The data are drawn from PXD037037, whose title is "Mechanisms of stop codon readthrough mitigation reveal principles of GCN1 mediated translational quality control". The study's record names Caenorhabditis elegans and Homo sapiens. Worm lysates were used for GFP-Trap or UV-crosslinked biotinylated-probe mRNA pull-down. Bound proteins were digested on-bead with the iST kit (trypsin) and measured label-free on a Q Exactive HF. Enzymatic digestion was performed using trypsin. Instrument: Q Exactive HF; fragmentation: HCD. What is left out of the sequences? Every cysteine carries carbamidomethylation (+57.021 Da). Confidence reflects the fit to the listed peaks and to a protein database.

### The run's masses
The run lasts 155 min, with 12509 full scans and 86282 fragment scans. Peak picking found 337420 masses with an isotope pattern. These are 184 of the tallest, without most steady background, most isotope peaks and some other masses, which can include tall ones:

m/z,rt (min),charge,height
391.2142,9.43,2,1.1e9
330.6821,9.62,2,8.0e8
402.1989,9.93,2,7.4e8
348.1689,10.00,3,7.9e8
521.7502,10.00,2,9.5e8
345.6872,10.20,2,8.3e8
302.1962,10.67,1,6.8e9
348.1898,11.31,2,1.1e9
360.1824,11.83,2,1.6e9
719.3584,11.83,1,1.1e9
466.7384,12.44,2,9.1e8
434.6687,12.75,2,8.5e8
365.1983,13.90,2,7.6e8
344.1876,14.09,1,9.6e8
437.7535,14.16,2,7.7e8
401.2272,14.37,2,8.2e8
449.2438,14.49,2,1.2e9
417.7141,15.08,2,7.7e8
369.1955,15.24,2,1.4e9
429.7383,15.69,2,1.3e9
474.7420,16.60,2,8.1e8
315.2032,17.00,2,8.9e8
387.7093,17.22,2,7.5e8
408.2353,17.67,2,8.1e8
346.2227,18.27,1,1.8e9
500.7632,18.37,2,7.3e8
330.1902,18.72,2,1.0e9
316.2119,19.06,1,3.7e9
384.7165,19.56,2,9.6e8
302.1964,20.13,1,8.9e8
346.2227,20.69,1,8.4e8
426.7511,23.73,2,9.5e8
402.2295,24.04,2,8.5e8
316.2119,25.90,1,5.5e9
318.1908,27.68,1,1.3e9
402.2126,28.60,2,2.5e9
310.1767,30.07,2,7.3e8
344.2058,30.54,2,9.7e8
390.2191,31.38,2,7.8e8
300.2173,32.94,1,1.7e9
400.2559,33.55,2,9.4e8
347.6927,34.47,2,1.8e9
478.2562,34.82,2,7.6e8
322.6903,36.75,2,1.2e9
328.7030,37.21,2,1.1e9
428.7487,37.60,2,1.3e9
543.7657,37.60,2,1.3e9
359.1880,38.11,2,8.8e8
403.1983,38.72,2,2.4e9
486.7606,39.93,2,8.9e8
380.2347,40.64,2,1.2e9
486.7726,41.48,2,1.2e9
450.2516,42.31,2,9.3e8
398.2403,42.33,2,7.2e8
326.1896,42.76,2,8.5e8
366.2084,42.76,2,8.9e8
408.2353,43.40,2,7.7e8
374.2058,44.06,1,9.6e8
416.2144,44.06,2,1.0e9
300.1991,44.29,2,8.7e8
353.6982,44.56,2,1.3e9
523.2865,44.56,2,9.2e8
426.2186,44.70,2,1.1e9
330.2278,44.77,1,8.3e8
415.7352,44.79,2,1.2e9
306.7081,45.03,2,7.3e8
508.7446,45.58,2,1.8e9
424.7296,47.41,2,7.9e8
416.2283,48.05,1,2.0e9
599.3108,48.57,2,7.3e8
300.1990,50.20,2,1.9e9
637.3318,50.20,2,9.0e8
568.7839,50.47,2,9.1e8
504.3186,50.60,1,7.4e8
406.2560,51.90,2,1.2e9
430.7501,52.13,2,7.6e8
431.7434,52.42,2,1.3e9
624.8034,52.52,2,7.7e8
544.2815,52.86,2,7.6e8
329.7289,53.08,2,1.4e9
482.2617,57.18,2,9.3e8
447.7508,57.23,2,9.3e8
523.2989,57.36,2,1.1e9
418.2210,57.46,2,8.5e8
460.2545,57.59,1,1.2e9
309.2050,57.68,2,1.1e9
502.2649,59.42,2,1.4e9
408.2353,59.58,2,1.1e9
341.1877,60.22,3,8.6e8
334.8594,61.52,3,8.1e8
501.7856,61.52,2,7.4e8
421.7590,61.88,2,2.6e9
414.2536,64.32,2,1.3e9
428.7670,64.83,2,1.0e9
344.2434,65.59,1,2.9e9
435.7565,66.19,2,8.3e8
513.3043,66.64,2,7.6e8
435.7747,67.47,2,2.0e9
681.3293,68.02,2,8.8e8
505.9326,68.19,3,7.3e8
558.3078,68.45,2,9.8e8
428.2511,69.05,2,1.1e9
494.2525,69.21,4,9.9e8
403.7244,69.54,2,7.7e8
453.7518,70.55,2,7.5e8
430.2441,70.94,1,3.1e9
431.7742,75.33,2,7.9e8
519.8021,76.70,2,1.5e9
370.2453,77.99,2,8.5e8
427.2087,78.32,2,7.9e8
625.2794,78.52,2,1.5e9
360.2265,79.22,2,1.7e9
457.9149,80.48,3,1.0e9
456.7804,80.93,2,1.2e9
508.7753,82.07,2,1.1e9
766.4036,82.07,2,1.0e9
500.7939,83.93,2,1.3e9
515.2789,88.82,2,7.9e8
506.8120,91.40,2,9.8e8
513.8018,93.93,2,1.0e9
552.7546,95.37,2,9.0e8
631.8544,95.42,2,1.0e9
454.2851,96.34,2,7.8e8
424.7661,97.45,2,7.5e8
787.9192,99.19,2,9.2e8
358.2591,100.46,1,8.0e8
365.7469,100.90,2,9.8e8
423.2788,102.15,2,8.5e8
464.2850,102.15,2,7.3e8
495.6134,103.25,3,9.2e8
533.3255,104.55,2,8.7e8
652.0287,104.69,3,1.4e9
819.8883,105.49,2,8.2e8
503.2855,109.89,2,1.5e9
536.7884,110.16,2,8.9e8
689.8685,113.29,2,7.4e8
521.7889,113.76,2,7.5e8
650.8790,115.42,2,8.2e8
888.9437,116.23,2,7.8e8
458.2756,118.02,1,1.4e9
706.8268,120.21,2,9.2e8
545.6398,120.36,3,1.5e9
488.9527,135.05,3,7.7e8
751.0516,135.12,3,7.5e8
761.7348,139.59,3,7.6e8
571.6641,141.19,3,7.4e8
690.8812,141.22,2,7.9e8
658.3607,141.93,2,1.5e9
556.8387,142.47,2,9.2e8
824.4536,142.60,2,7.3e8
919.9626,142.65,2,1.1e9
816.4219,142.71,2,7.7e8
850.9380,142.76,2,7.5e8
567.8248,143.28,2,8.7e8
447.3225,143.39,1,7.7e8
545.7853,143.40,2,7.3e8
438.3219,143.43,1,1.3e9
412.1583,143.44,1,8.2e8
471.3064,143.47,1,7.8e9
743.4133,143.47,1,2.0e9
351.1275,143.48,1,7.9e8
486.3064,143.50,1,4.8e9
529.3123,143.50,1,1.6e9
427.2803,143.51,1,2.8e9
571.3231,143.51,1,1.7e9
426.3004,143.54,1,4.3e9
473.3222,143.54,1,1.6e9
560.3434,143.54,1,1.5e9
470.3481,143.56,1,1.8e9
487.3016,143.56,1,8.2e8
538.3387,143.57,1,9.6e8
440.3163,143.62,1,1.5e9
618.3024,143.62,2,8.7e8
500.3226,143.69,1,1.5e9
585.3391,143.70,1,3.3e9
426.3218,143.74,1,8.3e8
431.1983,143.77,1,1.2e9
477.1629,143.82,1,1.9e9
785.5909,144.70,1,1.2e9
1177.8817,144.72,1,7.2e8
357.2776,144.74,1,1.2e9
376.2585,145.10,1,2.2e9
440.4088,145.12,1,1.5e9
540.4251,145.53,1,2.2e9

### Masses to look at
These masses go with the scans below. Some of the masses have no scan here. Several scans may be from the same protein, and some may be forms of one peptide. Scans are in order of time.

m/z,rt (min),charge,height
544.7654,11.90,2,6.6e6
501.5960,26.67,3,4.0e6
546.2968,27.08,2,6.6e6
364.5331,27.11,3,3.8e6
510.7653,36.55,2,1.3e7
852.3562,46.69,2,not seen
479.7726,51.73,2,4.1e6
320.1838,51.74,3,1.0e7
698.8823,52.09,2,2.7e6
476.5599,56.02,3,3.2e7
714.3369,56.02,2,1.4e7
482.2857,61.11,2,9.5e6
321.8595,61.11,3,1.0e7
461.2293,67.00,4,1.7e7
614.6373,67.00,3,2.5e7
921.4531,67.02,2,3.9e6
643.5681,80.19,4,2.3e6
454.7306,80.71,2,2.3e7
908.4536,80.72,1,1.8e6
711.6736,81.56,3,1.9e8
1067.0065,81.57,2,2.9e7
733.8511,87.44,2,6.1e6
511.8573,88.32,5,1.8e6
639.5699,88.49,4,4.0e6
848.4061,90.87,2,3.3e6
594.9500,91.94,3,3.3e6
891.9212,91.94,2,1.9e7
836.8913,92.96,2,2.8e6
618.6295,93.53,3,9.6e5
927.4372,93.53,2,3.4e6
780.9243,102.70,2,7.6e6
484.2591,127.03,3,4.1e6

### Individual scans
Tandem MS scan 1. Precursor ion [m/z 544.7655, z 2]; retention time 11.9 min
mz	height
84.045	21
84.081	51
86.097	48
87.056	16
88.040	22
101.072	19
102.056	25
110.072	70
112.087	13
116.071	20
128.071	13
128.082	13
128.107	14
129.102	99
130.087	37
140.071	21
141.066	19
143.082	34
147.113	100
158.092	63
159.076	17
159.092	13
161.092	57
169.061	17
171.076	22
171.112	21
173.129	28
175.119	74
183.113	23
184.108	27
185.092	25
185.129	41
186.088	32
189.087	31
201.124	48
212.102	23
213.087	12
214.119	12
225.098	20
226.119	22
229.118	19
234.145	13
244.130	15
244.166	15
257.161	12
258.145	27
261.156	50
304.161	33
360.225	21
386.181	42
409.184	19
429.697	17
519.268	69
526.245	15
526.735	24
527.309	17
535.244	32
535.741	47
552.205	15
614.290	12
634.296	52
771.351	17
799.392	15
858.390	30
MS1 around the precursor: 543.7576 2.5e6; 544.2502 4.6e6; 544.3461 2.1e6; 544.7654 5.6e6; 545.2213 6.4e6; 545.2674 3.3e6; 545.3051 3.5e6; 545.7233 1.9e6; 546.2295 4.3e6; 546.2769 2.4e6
Best hit: TSTGIEH(+15.99)AEK - 35%
Fragment matches: 147.113 is y1; 799.392 is y7; 189.087 is b2; 129.102 is y1-H2O; 130.087 is y1-NH3; 258.145 is y2-H2O; 171.076 is b2-H2O; 161.092 is a2; 84.045 is imm(E-H2O); 84.081 is imm(K-NH3); 86.097 is imm(L/I); 102.056 is imm(E); 110.072 is imm(H)

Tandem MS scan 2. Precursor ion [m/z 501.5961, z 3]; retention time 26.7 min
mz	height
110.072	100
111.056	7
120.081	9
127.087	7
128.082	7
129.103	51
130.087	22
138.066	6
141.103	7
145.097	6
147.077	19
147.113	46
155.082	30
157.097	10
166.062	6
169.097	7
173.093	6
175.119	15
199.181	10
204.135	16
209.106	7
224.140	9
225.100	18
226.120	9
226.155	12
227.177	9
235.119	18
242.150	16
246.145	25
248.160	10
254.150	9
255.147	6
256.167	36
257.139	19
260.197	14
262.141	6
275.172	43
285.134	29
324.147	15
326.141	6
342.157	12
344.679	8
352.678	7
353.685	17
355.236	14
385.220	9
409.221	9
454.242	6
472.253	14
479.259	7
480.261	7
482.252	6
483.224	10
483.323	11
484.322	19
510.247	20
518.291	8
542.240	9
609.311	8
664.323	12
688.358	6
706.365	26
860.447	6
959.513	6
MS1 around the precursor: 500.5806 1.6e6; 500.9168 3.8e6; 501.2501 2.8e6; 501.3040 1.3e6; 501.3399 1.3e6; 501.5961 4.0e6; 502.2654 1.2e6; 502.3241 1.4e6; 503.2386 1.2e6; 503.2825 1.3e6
Best hit: HSIAHPSQAQLADK - 90%
Fragment matches: 147.113 is y1; 262.141 is y2; 860.447 is y8; 479.259 is y9^2; 225.100 is b2; 409.221 is b4; 129.103 is y1-H2O; 130.087 is y1-NH3; 110.072 is imm(H)
Another precursor seems to contribute: HFGKAPGTPHSHTK (3+, m/z 501.26): 248.160 is y2; 285.134 is b2; 342.157 is b3; 385.220 is y3; 472.253 is y4; 609.311 is y5; 706.365 is y6

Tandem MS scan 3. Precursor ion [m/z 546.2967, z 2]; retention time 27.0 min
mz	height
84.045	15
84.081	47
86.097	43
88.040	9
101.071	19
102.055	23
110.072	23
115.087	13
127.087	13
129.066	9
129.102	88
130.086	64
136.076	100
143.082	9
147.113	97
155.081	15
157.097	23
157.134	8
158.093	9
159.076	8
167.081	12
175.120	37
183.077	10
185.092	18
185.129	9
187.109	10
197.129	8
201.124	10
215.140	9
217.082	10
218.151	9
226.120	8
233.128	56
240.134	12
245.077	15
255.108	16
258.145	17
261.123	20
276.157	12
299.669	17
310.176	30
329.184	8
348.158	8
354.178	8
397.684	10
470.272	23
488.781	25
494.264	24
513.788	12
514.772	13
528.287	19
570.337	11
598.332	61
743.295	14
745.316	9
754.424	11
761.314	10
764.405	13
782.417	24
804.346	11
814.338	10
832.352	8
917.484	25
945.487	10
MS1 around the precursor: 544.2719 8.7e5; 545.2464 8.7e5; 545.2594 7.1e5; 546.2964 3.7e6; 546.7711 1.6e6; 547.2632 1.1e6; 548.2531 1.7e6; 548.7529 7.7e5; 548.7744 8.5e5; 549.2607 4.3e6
Best hit: DRVVQPSYK - 98%
Fragment matches: 147.113 is y1; 310.176 is y2; 494.264 is y4; 488.781 is y8^2; 470.272 is b4; 598.332 is b5; 299.669 is b5^2; 782.417 is b7; 945.487 is b8; 129.102 is y1-H2O; 130.086 is y1-NH3; 255.108 is b2-NH3; 354.178 is b3-NH3; 764.405 is b7-H2O; 88.040 is a1; 570.337 is a5; 754.424 is a7; 917.484 is a8; 348.158 is int. PSY; 84.045 is imm(Q-NH3); 84.081 is imm(K-NH3); 101.071 is imm(Q); 136.076 is imm(Y)

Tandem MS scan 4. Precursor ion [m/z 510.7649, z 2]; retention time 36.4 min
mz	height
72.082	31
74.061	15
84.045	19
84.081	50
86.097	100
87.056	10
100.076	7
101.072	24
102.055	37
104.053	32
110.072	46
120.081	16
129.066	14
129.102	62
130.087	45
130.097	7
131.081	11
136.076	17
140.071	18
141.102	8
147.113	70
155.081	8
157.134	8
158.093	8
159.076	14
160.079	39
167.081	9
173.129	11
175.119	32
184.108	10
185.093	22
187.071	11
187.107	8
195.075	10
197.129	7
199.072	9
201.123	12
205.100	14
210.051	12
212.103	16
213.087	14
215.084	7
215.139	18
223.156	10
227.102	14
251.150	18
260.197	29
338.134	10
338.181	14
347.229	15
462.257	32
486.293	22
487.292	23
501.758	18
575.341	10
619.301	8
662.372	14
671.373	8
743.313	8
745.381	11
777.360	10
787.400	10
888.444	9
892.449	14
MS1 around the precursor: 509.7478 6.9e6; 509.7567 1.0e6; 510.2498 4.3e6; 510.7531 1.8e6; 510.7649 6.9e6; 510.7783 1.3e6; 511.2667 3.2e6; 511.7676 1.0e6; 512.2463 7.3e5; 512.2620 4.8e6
Best hit: QTESLN(+0.98)SIK - 99%
Fragment matches: 147.113 is y1; 260.197 is y2; 347.229 is y3; 462.257 is y4; 575.341 is y5; 662.372 is y6; 129.102 is y1-H2O; 130.087 is y1-NH3; 212.103 is b2-H2O; 213.087 is b2-NH3; 101.072 is a1; 501.758 is precursor-H2O^2; 74.061 is imm(T); 84.045 is imm(E-H2O); 84.081 is imm(K-NH3); 86.097 is imm(L/I); 102.055 is imm(E)

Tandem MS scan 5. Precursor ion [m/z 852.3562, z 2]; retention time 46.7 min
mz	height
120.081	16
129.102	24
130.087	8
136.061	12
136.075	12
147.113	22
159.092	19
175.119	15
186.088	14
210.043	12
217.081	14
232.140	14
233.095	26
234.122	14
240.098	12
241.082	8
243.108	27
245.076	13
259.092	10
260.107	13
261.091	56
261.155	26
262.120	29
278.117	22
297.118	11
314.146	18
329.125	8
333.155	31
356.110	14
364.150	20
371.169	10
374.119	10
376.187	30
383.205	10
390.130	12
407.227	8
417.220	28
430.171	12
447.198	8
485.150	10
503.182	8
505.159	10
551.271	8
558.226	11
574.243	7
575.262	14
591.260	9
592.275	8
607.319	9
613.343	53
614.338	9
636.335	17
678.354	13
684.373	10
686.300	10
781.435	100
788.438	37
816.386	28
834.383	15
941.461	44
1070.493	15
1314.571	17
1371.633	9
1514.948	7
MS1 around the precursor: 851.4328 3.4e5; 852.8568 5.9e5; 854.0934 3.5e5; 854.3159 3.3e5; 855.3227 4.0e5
Best hit: MEEDEECPAPVGQGR - 99%
Fragment matches: 175.119 is y1; 232.140 is y2; 417.220 is y4; 613.343 is y6; 684.373 is y7; 781.435 is y8; 941.461 is y9; 1070.493 is y10; 1314.571 is y12; 261.091 is b2; 390.130 is b3; 505.159 is b4; 233.095 is a2; 243.108 is int. GQG; 329.125 is int. CPA; 356.110 is int. EED-H2O; 374.119 is int. EED

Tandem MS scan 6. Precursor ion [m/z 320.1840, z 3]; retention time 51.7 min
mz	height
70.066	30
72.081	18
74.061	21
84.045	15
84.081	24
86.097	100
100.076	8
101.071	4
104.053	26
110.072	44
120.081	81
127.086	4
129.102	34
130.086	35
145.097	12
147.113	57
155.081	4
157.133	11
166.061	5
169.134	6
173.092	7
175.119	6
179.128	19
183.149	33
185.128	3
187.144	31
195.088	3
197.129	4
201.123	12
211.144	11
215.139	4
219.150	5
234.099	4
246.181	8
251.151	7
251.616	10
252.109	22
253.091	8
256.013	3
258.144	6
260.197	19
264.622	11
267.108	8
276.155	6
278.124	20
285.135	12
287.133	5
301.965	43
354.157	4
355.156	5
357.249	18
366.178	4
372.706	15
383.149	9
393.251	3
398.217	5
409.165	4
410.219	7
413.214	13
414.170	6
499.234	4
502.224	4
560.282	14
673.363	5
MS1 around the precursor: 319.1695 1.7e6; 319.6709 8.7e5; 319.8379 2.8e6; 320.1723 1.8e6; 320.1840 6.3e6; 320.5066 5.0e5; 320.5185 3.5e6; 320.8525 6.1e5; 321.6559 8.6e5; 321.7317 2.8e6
Best hit: LATLFHEK - 99%
Fragment matches: 147.113 is y1; 74.061 is y1^2; 276.155 is y2; 413.214 is y3; 560.282 is y4; 673.363 is y5; 185.128 is b2; 129.102 is y1-H2O; 130.086 is y1-NH3; 258.144 is y2-H2O; 157.133 is a2; 145.097 is int. AT-CO; 155.081 is int. AT-H2O; 173.092 is int. AT; 187.144 is int. TL-CO; 197.129 is int. TL-H2O; 215.139 is int. TL; 267.108 is int. HE; 285.135 is int. FH; 398.217 is int. LFH; 84.045 is imm(E-H2O); 84.081 is imm(K-NH3); 86.097 is imm(L/I); 110.072 is imm(H); 120.081 is imm(F)

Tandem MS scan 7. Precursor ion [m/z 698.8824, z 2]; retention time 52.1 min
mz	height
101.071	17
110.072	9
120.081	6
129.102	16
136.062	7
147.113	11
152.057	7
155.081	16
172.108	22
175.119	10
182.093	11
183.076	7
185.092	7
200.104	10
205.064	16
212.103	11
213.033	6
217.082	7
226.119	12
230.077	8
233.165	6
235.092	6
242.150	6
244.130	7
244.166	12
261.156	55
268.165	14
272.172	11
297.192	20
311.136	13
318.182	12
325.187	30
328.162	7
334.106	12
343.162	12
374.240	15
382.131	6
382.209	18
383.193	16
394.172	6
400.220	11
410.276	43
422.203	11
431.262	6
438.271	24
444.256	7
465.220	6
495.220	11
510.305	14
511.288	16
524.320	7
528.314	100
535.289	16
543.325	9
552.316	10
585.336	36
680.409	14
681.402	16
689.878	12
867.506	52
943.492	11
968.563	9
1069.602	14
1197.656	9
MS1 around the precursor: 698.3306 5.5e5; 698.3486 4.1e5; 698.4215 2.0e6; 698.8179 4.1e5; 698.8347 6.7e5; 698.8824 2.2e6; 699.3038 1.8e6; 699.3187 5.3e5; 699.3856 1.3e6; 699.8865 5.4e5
Best hit: QAQTTPQVVATPR - 99%
Fragment matches: 175.119 is y1; 272.172 is y2; 444.256 is y4; 543.325 is y5; 867.506 is y8; 1069.602 is y10; 1197.656 is y11; 200.104 is b2; 328.162 is b3; 182.093 is b2-H2O; 183.076 is b2-NH3; 311.136 is b3-NH3; 101.071 is a1; 172.108 is a2; 689.878 is precursor-H2O^2; 325.187 is int. PQV

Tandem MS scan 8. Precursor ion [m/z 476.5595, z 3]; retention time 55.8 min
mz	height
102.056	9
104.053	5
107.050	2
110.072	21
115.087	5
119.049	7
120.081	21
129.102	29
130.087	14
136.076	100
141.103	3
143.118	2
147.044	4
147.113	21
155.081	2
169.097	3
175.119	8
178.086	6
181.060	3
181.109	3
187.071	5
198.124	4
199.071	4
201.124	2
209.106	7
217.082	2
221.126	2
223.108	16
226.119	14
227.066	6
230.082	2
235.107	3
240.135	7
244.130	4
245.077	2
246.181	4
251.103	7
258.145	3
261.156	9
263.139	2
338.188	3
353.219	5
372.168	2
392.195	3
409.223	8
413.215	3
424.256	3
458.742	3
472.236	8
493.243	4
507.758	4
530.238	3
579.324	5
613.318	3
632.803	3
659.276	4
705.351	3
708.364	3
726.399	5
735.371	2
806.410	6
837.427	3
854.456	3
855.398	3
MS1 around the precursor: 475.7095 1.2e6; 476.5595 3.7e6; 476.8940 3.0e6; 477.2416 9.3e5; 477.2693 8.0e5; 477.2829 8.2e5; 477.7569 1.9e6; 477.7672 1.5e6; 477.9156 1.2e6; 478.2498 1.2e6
Best hit: YSYAHAEITMNK - 99%
Fragment matches: 147.113 is y1; 261.156 is y2; 392.195 is y3; 493.243 is y4; 735.371 is y6; 806.410 is y7; 472.236 is y8^2; 507.758 is y9^2; 632.803 is y11^2; 251.103 is b2; 129.102 is y1-H2O; 130.087 is y1-NH3; 244.130 is y2-NH3; 223.108 is a2; 235.107 is int. YA; 372.168 is int. YAH; 102.056 is imm(E); 104.053 is imm(M); 110.072 is imm(H); 136.076 is imm(Y)

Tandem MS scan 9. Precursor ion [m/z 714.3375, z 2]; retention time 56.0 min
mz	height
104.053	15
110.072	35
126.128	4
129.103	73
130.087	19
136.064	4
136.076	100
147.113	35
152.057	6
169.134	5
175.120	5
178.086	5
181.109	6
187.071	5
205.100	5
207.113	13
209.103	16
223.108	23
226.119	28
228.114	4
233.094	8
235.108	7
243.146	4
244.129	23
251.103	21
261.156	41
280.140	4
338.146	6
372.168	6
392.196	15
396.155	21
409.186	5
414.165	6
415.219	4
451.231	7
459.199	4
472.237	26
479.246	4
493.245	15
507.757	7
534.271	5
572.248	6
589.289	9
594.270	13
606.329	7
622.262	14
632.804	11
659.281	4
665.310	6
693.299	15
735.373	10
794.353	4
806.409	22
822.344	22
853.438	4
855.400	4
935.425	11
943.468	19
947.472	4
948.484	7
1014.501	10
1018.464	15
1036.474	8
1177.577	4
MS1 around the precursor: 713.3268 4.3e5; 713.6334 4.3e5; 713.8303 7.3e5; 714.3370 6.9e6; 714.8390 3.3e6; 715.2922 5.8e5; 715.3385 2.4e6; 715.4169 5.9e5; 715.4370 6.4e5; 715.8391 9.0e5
Same neutral mass as scan 8, at another charge and at about the same time. Recurring here: scan 8's y2, y3, y4, y6, y7, y8^2, y9^2 and y11^2.
Best hit: YSYAHAEITMNK - 99%
Fragment matches: 147.113 is y1; 261.156 is y2; 392.196 is y3; 493.245 is y4; 606.329 is y5; 735.373 is y6; 806.409 is y7; 943.468 is y8; 472.237 is y8^2; 1014.501 is y9; 507.757 is y9^2; 1177.577 is y10; 589.289 is y10^2; 632.804 is y11^2; 251.103 is b2; 414.165 is b3; 622.262 is b5; 693.299 is b6; 822.344 is b7; 935.425 is b8; 1036.474 is b9; 129.103 is y1-H2O; 130.087 is y1-NH3; 243.146 is y2-H2O; 244.129 is y2-NH3; 233.094 is b2-H2O; 396.155 is b3-H2O; 338.146 is b6-H2O^2; 1018.464 is b9-H2O; 223.108 is a2; 594.270 is a5; 665.310 is a6; 181.109 is int. AH-CO; 207.113 is int. YA-CO; 209.103 is int. AH; 235.108 is int. YA; 280.140 is int. AHA; 372.168 is int. YAH; 409.186 is int. AHAE; 415.219 is int. AEIT; 451.231 is int. HAEI; 459.199 is int. SYAH; 104.053 is imm(M); 110.072 is imm(H); 136.076 is imm(Y)

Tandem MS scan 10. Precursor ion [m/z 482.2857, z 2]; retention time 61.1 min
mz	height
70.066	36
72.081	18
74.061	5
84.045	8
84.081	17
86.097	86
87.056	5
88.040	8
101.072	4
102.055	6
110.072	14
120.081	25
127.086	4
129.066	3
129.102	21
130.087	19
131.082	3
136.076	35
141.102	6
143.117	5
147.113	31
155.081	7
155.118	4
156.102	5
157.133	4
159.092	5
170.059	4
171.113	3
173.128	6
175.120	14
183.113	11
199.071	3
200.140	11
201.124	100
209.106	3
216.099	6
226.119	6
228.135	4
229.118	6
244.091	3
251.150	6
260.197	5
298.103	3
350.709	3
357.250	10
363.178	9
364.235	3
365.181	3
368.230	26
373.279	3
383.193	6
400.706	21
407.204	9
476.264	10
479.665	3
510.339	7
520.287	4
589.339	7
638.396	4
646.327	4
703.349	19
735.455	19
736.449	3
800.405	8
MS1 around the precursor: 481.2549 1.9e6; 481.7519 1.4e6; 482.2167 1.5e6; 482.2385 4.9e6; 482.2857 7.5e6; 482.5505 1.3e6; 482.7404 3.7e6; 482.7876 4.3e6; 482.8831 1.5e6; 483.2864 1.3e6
Best hit: DIPQHLLK - 90%
Fragment matches: 147.113 is y1; 260.197 is y2; 373.279 is y3; 510.339 is y4; 638.396 is y5; 735.455 is y6; 368.230 is y6^2; 229.118 is b2; 129.102 is y1-H2O; 130.087 is y1-NH3; 88.040 is a1; 201.124 is a2; 226.119 is int. PQ; 251.150 is int. HL; 363.178 is int. PQH; 364.235 is int. HLL; 476.264 is int. IPQH; 70.066 is imm(P); 84.045 is imm(Q-NH3); 84.081 is imm(K-NH3); 86.097 is imm(L/I); 101.072 is imm(Q); 110.072 is imm(H)

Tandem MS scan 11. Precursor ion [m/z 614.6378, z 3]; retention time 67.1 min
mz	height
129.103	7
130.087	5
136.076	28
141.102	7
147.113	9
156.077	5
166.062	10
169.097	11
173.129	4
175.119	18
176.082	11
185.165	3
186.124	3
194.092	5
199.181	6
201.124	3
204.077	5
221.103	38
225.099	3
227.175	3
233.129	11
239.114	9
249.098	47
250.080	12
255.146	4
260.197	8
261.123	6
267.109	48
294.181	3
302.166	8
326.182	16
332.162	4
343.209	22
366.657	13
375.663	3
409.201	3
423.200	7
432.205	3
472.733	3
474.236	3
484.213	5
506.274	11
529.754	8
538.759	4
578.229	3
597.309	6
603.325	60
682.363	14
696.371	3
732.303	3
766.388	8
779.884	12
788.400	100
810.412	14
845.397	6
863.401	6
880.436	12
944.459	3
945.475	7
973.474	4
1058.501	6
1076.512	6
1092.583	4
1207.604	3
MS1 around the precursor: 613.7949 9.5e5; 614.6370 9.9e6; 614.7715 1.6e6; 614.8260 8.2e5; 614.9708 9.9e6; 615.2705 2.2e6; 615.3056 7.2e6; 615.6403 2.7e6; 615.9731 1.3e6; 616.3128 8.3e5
Best hit: EHPDRDLVNYPYPAR - 99%
Fragment matches: 175.119 is y1; 343.209 is y3; 506.274 is y4; 603.325 is y5; 302.166 is y5^2; 766.388 is y6; 880.436 is y7; 1092.583 is y9; 1207.604 is y10; 682.363 is y11^2; 788.400 is y13^2; 267.109 is b2; 375.663 is b6^2; 863.401 is b7; 432.205 is b7^2; 1076.512 is b9; 538.759 is b9^2; 326.182 is y3-NH3; 779.884 is y13-NH3^2; 249.098 is b2-H2O; 732.303 is b6-H2O; 366.657 is b6-H2O^2; 845.397 is b7-H2O; 423.200 is b7-H2O^2; 944.459 is b8-H2O; 472.733 is b8-H2O^2; 1058.501 is b9-H2O; 529.754 is b9-H2O^2; 239.114 is a2; 141.102 is int. PA-CO; 169.097 is int. PA; 233.129 is int. YP-CO; 261.123 is int. YP; 332.162 is int. YPA; 474.236 is int. VNYP; 484.213 is int. PDRD; 696.371 is int. PDRDLV; 136.076 is imm(Y)

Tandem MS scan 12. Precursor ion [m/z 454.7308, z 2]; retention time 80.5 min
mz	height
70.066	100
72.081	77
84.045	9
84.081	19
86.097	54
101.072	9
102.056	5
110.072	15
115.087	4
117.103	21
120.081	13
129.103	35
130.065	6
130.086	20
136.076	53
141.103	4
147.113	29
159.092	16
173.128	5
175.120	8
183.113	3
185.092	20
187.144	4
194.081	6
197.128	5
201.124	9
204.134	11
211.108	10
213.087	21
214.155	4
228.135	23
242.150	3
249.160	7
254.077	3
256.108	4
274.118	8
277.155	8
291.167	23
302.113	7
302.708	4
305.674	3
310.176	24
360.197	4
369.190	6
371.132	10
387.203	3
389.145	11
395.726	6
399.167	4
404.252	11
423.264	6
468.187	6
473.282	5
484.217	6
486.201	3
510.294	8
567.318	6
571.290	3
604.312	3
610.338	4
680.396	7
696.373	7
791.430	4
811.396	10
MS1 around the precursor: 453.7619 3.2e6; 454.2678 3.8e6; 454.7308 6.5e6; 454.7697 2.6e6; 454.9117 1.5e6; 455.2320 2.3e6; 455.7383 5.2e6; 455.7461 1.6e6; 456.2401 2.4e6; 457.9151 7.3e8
Best hit: PDWSLYK - 99%
Fragment matches: 147.113 is y1; 310.176 is y2; 423.264 is y3; 510.294 is y4; 696.373 is y5; 811.396 is y6; 213.087 is b2; 399.167 is b3; 486.201 is b4; 129.103 is y1-H2O; 130.086 is y1-NH3; 468.187 is b4-H2O; 185.092 is a2; 173.128 is int. SL-CO; 183.113 is int. SL-H2O; 201.124 is int. SL; 249.160 is int. LY-CO; 256.108 is int. WS-H2O; 274.118 is int. WS; 277.155 is int. LY; 302.113 is int. DW; 369.190 is int. WSL-H2O; 387.203 is int. WSL; 389.145 is int. DWS; 70.066 is imm(P); 84.081 is imm(K-NH3); 86.097 is imm(L/I); 136.076 is imm(Y); 159.092 is imm(W)

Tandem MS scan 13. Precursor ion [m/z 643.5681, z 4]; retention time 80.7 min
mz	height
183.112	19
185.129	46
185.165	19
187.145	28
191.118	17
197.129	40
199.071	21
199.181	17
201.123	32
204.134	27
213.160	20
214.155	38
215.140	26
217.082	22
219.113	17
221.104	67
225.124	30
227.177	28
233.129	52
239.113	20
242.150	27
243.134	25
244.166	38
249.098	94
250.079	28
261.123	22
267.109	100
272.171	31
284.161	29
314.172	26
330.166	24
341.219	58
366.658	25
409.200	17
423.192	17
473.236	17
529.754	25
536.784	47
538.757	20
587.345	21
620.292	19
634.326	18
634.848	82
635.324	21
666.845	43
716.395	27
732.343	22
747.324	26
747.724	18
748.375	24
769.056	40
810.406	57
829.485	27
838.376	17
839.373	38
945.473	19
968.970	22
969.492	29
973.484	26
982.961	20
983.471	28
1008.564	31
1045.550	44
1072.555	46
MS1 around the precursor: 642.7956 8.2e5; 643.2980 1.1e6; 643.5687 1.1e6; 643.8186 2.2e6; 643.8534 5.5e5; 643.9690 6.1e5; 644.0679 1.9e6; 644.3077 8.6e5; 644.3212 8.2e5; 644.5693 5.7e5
Relative to scan 11, the neutral mass is about 729.35 Da heavier. Shared peaks include that scan's b2 and b9^2. Moved by the same mass, divided by the ion's charge: scan 11's y3 to 1072.555 (y9 here), y5^2 to 666.845 (y11^2 here).
Best hit: EHPDRDLVNYPYPARPM(+15.99)YPPK - 90%
Fragment matches: 244.166 is y2; 341.219 is y3; 748.375 is y6; 1072.555 is y9; 536.784 is y9^2; 666.845 is y11^2; 769.056 is y19^3; 267.109 is b2; 538.757 is b9^2; 620.292 is b10^2; 1008.564 is y9-CH4SO; 634.848 is y11-CH4SO^2; 249.098 is b2-H2O; 366.658 is b6-H2O^2; 529.754 is b9-H2O^2; 239.113 is a2

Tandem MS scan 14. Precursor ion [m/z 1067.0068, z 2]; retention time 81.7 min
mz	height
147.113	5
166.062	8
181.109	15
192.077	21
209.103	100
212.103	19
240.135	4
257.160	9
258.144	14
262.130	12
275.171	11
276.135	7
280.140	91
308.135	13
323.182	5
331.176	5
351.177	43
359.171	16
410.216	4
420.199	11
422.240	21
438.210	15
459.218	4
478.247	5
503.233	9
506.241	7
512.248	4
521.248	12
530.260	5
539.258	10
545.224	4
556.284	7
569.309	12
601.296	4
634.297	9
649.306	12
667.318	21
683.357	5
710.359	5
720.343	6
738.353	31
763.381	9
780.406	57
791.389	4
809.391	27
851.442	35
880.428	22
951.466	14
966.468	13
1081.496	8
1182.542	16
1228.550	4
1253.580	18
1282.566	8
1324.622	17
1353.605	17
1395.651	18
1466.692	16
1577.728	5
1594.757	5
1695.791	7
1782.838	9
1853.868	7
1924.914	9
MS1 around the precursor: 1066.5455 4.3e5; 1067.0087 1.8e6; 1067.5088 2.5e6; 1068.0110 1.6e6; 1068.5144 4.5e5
Best hit: AHAASTQAAAATDDAPNFFQK - 99%
Fragment matches: 147.113 is y1; 275.171 is y2; 422.240 is y3; 569.309 is y4; 683.357 is y5; 780.406 is y6; 851.442 is y7; 966.468 is y8; 1081.496 is y9; 1182.542 is y10; 1253.580 is y11; 1324.622 is y12; 1395.651 is y13; 1466.692 is y14; 1594.757 is y15; 1695.791 is y16; 1782.838 is y17; 1853.868 is y18; 1924.914 is y19; 209.103 is b2; 280.140 is b3; 351.177 is b4; 438.210 is b5; 539.258 is b6; 667.318 is b7; 738.353 is b8; 809.391 is b9; 880.428 is b10; 951.466 is b11; 1282.566 is b14; 1353.605 is b15; 257.160 is y2-H2O; 258.144 is y2-NH3; 763.381 is y6-NH3; 1577.728 is y15-NH3; 262.130 is b3-H2O; 420.199 is b5-H2O; 521.248 is b6-H2O; 649.306 is b7-H2O; 720.343 is b8-H2O; 181.109 is a2; 323.182 is a4; 410.216 is a5; 710.359 is a8; 212.103 is int. PN; 276.135 is int. FQ; 359.171 is int. PNF; 506.241 is int. PNFF; 634.297 is int. PNFFQ

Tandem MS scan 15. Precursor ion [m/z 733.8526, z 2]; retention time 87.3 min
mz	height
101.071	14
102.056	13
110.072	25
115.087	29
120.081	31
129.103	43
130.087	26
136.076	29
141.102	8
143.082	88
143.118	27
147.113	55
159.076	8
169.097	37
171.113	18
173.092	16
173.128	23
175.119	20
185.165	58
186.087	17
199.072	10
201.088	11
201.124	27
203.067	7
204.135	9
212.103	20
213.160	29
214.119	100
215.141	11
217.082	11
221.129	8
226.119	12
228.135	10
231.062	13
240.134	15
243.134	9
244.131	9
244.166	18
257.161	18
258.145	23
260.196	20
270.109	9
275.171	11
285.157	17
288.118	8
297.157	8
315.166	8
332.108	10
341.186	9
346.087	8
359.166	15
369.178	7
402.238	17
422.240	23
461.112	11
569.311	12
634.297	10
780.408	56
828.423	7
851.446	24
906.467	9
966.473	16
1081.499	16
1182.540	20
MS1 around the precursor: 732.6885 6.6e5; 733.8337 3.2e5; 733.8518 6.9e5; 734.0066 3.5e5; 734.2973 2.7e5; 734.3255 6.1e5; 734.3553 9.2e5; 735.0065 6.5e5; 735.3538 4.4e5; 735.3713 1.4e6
Against scan 14, this peptide measures about 666.31 Da lighter. The peaks in common include scan 14's y2, y3, y4, y6, y7, y8, y9 and y10. Moved by the same mass: that scan's b9 to 143.082 (b2 here), b10 to 214.119 (b3 here), b11 to 285.157 (b4 here).
Best hit: AAAATDDAPNFFQK - 99%
Fragment matches: 147.113 is y1; 275.171 is y2; 422.240 is y3; 569.311 is y4; 780.408 is y6; 851.446 is y7; 966.473 is y8; 1081.499 is y9; 1182.540 is y10; 143.082 is b2; 214.119 is b3; 285.157 is b4; 129.103 is y1-H2O; 130.087 is y1-NH3; 257.161 is y2-H2O; 258.145 is y2-NH3; 115.087 is a2; 141.102 is int. AP-CO; 169.097 is int. AP; 173.092 is int. AT; 199.072 is int. TD-H2O; 203.067 is int. DD-CO; 212.103 is int. PN; 217.082 is int. TD; 226.119 is int. AAT-H2O; 231.062 is int. DD; 244.131 is int. AAT; 270.109 is int. ATD-H2O; 288.118 is int. ATD; 315.166 is int. AAAT; 332.108 is int. TDD; 634.297 is int. PNFFQ; 101.071 is imm(Q); 120.081 is imm(F)

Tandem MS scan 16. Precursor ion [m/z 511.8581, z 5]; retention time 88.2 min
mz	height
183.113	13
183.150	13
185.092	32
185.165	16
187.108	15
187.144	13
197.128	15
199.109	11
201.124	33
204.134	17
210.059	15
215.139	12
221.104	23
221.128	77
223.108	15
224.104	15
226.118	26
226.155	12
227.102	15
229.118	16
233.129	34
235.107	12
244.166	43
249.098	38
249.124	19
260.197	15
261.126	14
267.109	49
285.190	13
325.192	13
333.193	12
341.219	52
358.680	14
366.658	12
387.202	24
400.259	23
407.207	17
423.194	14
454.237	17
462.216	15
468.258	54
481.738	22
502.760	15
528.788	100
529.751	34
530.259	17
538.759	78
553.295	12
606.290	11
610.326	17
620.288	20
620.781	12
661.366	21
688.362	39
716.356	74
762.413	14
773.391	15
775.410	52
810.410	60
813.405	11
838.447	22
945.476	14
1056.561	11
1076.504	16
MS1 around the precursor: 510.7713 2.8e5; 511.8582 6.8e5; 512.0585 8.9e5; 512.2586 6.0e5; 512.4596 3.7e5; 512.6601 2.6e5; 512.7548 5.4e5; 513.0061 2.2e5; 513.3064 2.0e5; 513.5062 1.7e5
Compared with scan 13, this peptide measures about 15.99 Da lighter. Shared peaks include scan 13's b2, b9^2, b10^2, y2 and y3. Moved by the same mass, divided by the ion's charge: that scan's y9 to 1056.561, y9^2 to 528.788.
Best hit: EHPDRDLVNYPYPARPMYPPK - 90%
Fragment matches: 244.166 is y2; 341.219 is y3; 1056.561 is y9; 528.788 is y9^2; 610.326 is y10^2; 407.207 is y10^3; 267.109 is b2; 481.738 is b8^2; 1076.504 is b9; 538.759 is b9^2; 620.288 is b10^2; 226.155 is y2-H2O; 249.098 is b2-H2O; 366.658 is b6-H2O^2; 423.194 is b7-H2O^2; 529.751 is b9-H2O^2; 553.295 is int. PARPM; 716.356 is int. PARPMY

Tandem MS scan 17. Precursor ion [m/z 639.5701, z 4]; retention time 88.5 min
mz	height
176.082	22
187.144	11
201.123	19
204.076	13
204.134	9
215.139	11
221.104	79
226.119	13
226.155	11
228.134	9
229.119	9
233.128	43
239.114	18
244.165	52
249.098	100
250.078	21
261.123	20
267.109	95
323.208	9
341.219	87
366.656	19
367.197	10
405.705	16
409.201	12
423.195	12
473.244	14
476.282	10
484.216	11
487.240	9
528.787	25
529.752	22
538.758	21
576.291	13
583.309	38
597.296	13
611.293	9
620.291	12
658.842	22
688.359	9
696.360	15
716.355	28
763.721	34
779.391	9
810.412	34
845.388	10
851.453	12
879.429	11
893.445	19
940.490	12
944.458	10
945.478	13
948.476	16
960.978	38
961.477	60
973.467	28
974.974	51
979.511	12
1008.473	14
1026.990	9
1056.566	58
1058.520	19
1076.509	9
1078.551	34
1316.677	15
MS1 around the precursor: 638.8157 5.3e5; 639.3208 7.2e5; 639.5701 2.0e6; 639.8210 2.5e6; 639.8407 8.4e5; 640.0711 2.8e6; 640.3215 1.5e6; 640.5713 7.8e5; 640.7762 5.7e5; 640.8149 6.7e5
The same neutral mass as scan 16, at another charge and at about the same time. Shared peaks include scan 16's b2, b9, b9^2, b10^2, y2, y3, y9 and y9^2.
Best hit: EHPDRDLVNYPYPARPMYPPK - 90%
Fragment matches: 244.165 is y2; 341.219 is y3; 1056.566 is y9; 528.787 is y9^2; 1316.677 is y11; 658.842 is y11^2; 763.721 is y19^3; 267.109 is b2; 1076.509 is b9; 538.758 is b9^2; 620.291 is b10^2; 960.978 is b16^2; 226.155 is y2-H2O; 323.208 is y3-H2O; 249.098 is b2-H2O; 366.656 is b6-H2O^2; 845.388 is b7-H2O; 423.195 is b7-H2O^2; 944.458 is b8-H2O; 529.752 is b9-H2O^2; 239.114 is a2; 201.123 is int. DL-CO; 229.119 is int. DL; 233.128 is int. YP-CO; 261.123 is int. YP; 484.216 is int. PDRD; 597.296 is int. PDRDL; 716.355 is int. PARPMY; 961.477 is b16^2 isotope

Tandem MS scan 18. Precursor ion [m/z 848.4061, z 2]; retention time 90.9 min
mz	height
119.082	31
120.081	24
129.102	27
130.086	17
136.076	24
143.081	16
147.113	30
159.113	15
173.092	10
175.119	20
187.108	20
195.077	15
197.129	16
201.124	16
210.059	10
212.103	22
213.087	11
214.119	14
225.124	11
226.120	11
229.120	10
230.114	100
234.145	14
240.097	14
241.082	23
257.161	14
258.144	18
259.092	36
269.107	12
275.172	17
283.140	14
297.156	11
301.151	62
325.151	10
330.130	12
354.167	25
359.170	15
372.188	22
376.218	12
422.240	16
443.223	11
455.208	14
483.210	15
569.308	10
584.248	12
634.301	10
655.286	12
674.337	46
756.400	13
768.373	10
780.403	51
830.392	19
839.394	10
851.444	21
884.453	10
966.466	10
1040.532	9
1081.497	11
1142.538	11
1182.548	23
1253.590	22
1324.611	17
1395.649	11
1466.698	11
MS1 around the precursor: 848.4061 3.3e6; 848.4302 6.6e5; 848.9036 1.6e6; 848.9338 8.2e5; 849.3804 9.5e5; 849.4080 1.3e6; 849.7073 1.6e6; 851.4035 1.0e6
Against scan 15, the neutral mass is about 229.11 Da heavier. Recurring here: scan 15's y2, y3, y4, y6, y7, y8, y9 and y10. Shifted by that mass: scan 15's b2 to 372.188 (b4 here), b3 to 443.223 (b5 here).
Best hit: TQAAAATDDAPNFFQK - 99%
Fragment matches: 147.113 is y1; 275.172 is y2; 422.240 is y3; 569.308 is y4; 780.403 is y6; 851.444 is y7; 966.466 is y8; 1081.497 is y9; 1182.548 is y10; 1253.590 is y11; 1324.611 is y12; 1395.649 is y13; 1466.698 is y14; 230.114 is b2; 301.151 is b3; 372.188 is b4; 443.223 is b5; 129.102 is y1-H2O; 130.086 is y1-NH3; 257.161 is y2-H2O; 258.144 is y2-NH3; 212.103 is b2-H2O; 213.087 is b2-NH3; 283.140 is b3-H2O; 839.394 is precursor-H2O^2; 143.081 is int. AA; 173.092 is int. AT; 214.119 is int. AAA; 359.170 is int. PNF; 634.301 is int. PNFFQ; 120.081 is imm(F)

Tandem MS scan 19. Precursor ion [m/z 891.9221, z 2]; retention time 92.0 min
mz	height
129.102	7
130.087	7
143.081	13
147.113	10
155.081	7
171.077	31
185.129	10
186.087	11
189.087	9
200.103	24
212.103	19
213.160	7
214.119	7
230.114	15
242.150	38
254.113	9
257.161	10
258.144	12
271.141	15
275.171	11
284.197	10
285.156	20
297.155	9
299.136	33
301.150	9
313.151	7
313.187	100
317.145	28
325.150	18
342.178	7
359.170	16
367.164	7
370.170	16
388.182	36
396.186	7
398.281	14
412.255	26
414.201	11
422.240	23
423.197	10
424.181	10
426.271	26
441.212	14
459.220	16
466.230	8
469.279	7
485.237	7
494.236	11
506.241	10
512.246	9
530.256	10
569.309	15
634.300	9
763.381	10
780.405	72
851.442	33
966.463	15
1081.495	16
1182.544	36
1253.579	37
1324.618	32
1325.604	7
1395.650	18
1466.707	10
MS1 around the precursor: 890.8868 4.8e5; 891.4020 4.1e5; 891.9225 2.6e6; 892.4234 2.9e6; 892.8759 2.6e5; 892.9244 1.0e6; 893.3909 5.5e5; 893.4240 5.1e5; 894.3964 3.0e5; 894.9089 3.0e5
Relative to scan 18, this peptide measures about 87.03 Da heavier. Recurring here: scan 18's y6, y7, y8, y9, y10, y11, y12 and y13. Shifted by that mass: scan 18's b2 to 317.145 (b3 here), b3 to 388.182 (b4 here), b4 to 459.220 (b5 here), b5 to 530.256 (b6 here).
Best hit: STQAAAATDDAPNFFQK - 99%
Fragment matches: 147.113 is y1; 275.171 is y2; 422.240 is y3; 569.309 is y4; 780.405 is y6; 851.442 is y7; 966.463 is y8; 1081.495 is y9; 1182.544 is y10; 1253.579 is y11; 1324.618 is y12; 1395.650 is y13; 189.087 is b2; 317.145 is b3; 388.182 is b4; 459.220 is b5; 530.256 is b6; 129.102 is y1-H2O; 130.087 is y1-NH3; 257.161 is y2-H2O; 258.144 is y2-NH3; 763.381 is y6-NH3; 171.077 is b2-H2O; 299.136 is b3-H2O; 370.170 is b4-H2O; 441.212 is b5-H2O; 512.246 is b6-H2O; 143.081 is int. AA; 200.103 is int. QA; 212.103 is int. PN; 214.119 is int. AAA; 230.114 is int. TQ; 271.141 is int. QAA; 285.156 is int. AAAA; 301.150 is int. TQA; 342.178 is int. QAAA; 359.170 is int. PNF; 506.241 is int. PNFF; 634.300 is int. PNFFQ

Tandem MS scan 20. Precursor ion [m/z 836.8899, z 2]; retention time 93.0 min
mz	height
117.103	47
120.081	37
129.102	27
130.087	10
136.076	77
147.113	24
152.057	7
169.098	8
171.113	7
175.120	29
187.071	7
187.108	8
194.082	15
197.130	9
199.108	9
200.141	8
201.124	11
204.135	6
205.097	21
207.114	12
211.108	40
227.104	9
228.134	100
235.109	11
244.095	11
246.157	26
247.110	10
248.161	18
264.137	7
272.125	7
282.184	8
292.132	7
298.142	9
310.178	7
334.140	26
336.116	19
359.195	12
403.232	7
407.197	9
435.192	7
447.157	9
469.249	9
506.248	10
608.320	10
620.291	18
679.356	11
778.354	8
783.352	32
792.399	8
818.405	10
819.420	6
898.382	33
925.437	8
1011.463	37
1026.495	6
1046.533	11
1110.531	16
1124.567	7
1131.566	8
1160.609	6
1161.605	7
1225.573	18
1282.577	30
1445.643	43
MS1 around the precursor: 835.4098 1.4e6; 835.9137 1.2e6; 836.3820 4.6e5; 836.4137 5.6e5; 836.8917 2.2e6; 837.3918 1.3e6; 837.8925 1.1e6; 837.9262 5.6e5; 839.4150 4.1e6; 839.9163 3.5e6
Best hit: VQYGDVLDYNEETK - 99%
Fragment matches: 147.113 is y1; 248.161 is y2; 506.248 is y4; 620.291 is y5; 783.352 is y6; 898.382 is y7; 1011.463 is y8; 1110.531 is y9; 1225.573 is y10; 1282.577 is y11; 1445.643 is y12; 228.134 is b2; 129.102 is y1-H2O; 130.087 is y1-NH3; 359.195 is y3-H2O; 778.354 is y13-H2O^2; 211.108 is b2-NH3; 200.141 is a2; 244.095 is int. NE; 264.137 is int. QY-CO; 272.125 is int. GDV; 292.132 is int. QY; 136.076 is imm(Y)

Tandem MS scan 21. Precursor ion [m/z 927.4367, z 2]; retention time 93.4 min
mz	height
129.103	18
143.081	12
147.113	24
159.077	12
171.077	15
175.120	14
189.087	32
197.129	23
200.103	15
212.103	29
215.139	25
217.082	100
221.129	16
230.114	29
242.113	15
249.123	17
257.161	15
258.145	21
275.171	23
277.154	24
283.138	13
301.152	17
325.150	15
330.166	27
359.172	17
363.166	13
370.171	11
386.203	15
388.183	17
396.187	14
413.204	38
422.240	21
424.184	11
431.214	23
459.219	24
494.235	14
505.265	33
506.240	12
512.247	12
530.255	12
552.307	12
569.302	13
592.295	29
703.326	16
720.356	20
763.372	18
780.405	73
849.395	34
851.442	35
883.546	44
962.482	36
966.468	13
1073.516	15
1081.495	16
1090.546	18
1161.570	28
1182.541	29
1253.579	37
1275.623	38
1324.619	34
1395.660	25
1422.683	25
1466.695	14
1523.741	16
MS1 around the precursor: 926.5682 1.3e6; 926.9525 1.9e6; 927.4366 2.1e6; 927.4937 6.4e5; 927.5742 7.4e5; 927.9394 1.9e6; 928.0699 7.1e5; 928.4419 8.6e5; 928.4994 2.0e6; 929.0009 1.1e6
Relative to scan 19, this peptide measures about 71.03 Da heavier. The peaks in common include scan 19's y6, y7, y8, y9, y10, y11, y12 and y13. Moved by the same mass: that scan's b3 to 388.183 (b4 here), b4 to 459.219 (b5 here), b5 to 530.255 (b6 here).
Best hit: ASTQAAAATDDAPNFFQK - 99%
Fragment matches: 147.113 is y1; 275.171 is y2; 422.240 is y3; 780.405 is y6; 851.442 is y7; 966.468 is y8; 1081.495 is y9; 1182.541 is y10; 1253.579 is y11; 1324.619 is y12; 1395.660 is y13; 1466.695 is y14; 159.077 is b2; 388.183 is b4; 459.219 is b5; 530.255 is b6; 129.103 is y1-H2O; 257.161 is y2-H2O; 258.145 is y2-NH3; 763.372 is y6-NH3; 242.113 is b3-H2O; 370.171 is b4-H2O; 512.247 is b6-H2O; 283.138 is int. APN; 301.152 is int. TQA; 359.172 is int. PNF; 506.240 is int. PNFF

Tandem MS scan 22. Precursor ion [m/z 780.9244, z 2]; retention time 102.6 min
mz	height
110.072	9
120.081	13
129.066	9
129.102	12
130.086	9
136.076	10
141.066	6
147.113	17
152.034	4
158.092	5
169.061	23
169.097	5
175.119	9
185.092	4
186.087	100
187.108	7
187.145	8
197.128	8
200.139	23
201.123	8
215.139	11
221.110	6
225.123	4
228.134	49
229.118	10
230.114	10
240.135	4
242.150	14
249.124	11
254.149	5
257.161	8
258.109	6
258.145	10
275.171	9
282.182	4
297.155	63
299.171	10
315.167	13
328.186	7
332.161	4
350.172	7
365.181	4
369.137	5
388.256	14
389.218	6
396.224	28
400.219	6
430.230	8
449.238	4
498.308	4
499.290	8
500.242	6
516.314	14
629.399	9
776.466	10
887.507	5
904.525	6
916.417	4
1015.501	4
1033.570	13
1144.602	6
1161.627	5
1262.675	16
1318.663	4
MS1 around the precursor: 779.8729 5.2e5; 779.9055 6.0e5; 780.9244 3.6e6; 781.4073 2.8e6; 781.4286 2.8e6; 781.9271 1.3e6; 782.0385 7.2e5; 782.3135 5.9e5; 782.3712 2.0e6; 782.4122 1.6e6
Best hit: GQITQEQFLQLQK - 99%
Fragment matches: 147.113 is y1; 275.171 is y2; 388.256 is y3; 516.314 is y4; 629.399 is y5; 776.466 is y6; 904.525 is y7; 1033.570 is y8; 1161.627 is y9; 1262.675 is y10; 186.087 is b2; 299.171 is b3; 400.219 is b4; 129.102 is y1-H2O; 130.086 is y1-NH3; 257.161 is y2-H2O; 258.145 is y2-NH3; 499.290 is y4-NH3; 887.507 is y7-NH3; 1144.602 is y9-NH3; 169.061 is b2-NH3; 158.092 is a2; 187.145 is int. IT-CO; 197.128 is int. IT-H2O; 215.139 is int. IT; 230.114 is int. TQ; 242.150 is int. QI; 258.109 is int. QE; 389.218 is int. QFL; 120.081 is imm(F)

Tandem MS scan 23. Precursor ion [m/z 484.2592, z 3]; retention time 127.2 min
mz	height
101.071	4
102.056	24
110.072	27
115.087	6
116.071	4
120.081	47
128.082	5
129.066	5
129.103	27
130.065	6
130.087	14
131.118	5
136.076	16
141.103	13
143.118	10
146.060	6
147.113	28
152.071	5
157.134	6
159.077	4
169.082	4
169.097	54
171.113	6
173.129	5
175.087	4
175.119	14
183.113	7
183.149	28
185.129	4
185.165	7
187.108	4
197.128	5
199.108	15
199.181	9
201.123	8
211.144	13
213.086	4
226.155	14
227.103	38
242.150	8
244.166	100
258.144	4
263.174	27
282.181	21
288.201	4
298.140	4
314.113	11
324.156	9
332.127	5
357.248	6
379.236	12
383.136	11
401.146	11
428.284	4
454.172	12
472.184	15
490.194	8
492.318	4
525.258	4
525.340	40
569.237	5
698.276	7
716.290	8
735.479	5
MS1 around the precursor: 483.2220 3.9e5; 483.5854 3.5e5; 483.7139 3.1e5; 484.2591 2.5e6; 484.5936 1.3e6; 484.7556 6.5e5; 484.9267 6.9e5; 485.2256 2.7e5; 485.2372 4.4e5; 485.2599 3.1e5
Best hit: EW(+15.99)SAPEPLPAIPK - 75%
Fragment matches: 147.113 is y1; 244.166 is y2; 357.248 is y3; 428.284 is y4; 525.340 is y5; 263.174 is y5^2; 735.479 is y7; 332.127 is b2; 490.194 is b4; 716.290 is b6; 129.103 is y1-H2O; 130.087 is y1-NH3; 226.155 is y2-H2O; 314.113 is b2-H2O; 401.146 is b3-H2O; 472.184 is b4-H2O; 569.237 is b5-H2O; 698.276 is b6-H2O; 102.056 is a1; 282.181 is int. LPA; 298.140 is int. APE; 324.156 is int. PEP; 379.236 is int. PLPA; 492.318 is int. PLPAI

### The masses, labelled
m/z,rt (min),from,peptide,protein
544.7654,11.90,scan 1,TSTGIEH(+15.99)AEK (only a guess),"nduv-3, if the peptide is right"
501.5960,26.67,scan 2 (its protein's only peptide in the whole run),HSIAHPSQAQLADK,UNC93-like protein MFSD11 (Q9XWR7) (rests on one peptide)
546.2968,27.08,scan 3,DRVVQPSYK,nduv-3
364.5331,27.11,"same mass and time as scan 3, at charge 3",DRVVQPSYK,nduv-3
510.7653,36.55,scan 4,QTESLN(+0.98)SIK,asb-2
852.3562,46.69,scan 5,MEEDEECPAPVGQGR,lin-40
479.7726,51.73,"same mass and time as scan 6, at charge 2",LATLFHEK,ula-1
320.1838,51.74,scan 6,LATLFHEK,ula-1
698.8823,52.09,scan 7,QAQTTPQVVATPR,lin-40
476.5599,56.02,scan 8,YSYAHAEITMNK,nduv-3
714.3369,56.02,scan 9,YSYAHAEITMNK,nduv-3
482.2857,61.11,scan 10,DIPQHLLK,lin-40
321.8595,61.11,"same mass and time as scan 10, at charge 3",DIPQHLLK,lin-40
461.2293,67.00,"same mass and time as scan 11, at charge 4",EHPDRDLVNYPYPAR,asb-2
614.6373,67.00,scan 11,EHPDRDLVNYPYPAR,asb-2
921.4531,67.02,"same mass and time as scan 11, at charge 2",EHPDRDLVNYPYPAR,asb-2
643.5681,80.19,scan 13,EHPDRDLVNYPYPARPM(+15.99)YPPK,asb-2
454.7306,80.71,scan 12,PDWSLYK,nduv-3
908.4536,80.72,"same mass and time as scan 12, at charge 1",PDWSLYK,nduv-3
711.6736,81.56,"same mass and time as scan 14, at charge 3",AHAASTQAAAATDDAPNFFQK,asb-2
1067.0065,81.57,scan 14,AHAASTQAAAATDDAPNFFQK,asb-2
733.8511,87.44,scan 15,AAAATDDAPNFFQK,asb-2
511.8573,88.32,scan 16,EHPDRDLVNYPYPARPMYPPK,asb-2
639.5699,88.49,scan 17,EHPDRDLVNYPYPARPMYPPK,asb-2
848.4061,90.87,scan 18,TQAAAATDDAPNFFQK,asb-2
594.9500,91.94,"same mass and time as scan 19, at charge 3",STQAAAATDDAPNFFQK,asb-2
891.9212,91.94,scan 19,STQAAAATDDAPNFFQK,asb-2
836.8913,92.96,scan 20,VQYGDVLDYNEETK,ula-1
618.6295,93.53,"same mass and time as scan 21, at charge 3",ASTQAAAATDDAPNFFQK,asb-2
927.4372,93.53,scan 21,ASTQAAAATDDAPNFFQK,asb-2
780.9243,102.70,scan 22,GQITQEQFLQLQK,lin-40
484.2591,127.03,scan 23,EW(+15.99)SAPEPLPAIPK (uncertain),"asb-2, if the peptide is right"

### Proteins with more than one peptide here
- Scans 3, 8, 9 and 12: 3 peptides of NADH dehydrogenase [ubiquinone] flavoprotein 3, mitochondrial (nduv-3, Q95XG6). These scans cover residues 37-43 and 53-73 of its 83 residues. Scan 1 may belong here too.
- Scans 4, 11, 13, 14, 15, 16, 17, 18, 19 and 21: 8 peptides of ATP synthase F(0) complex subunit B2, mitochondrial (asb-2, Q19126). These scans cover residues 23-43, 86-106 and 209-217 of its 305 residues. Scan 23 may belong here too.
- Scans 5, 7, 10 and 22: 4 peptides of DIOX_N domain-containing protein (lin-40, O61907). These scans cover residues 61-68, 136-150, 707-719 and 740-752 of its 1022 residues.
- Scans 6 and 20: 2 peptides of NEDD8-activating enzyme E1 regulatory subunit (ula-1, Q18217). These scans cover residues 337-344 and 386-399 of its 541 residues.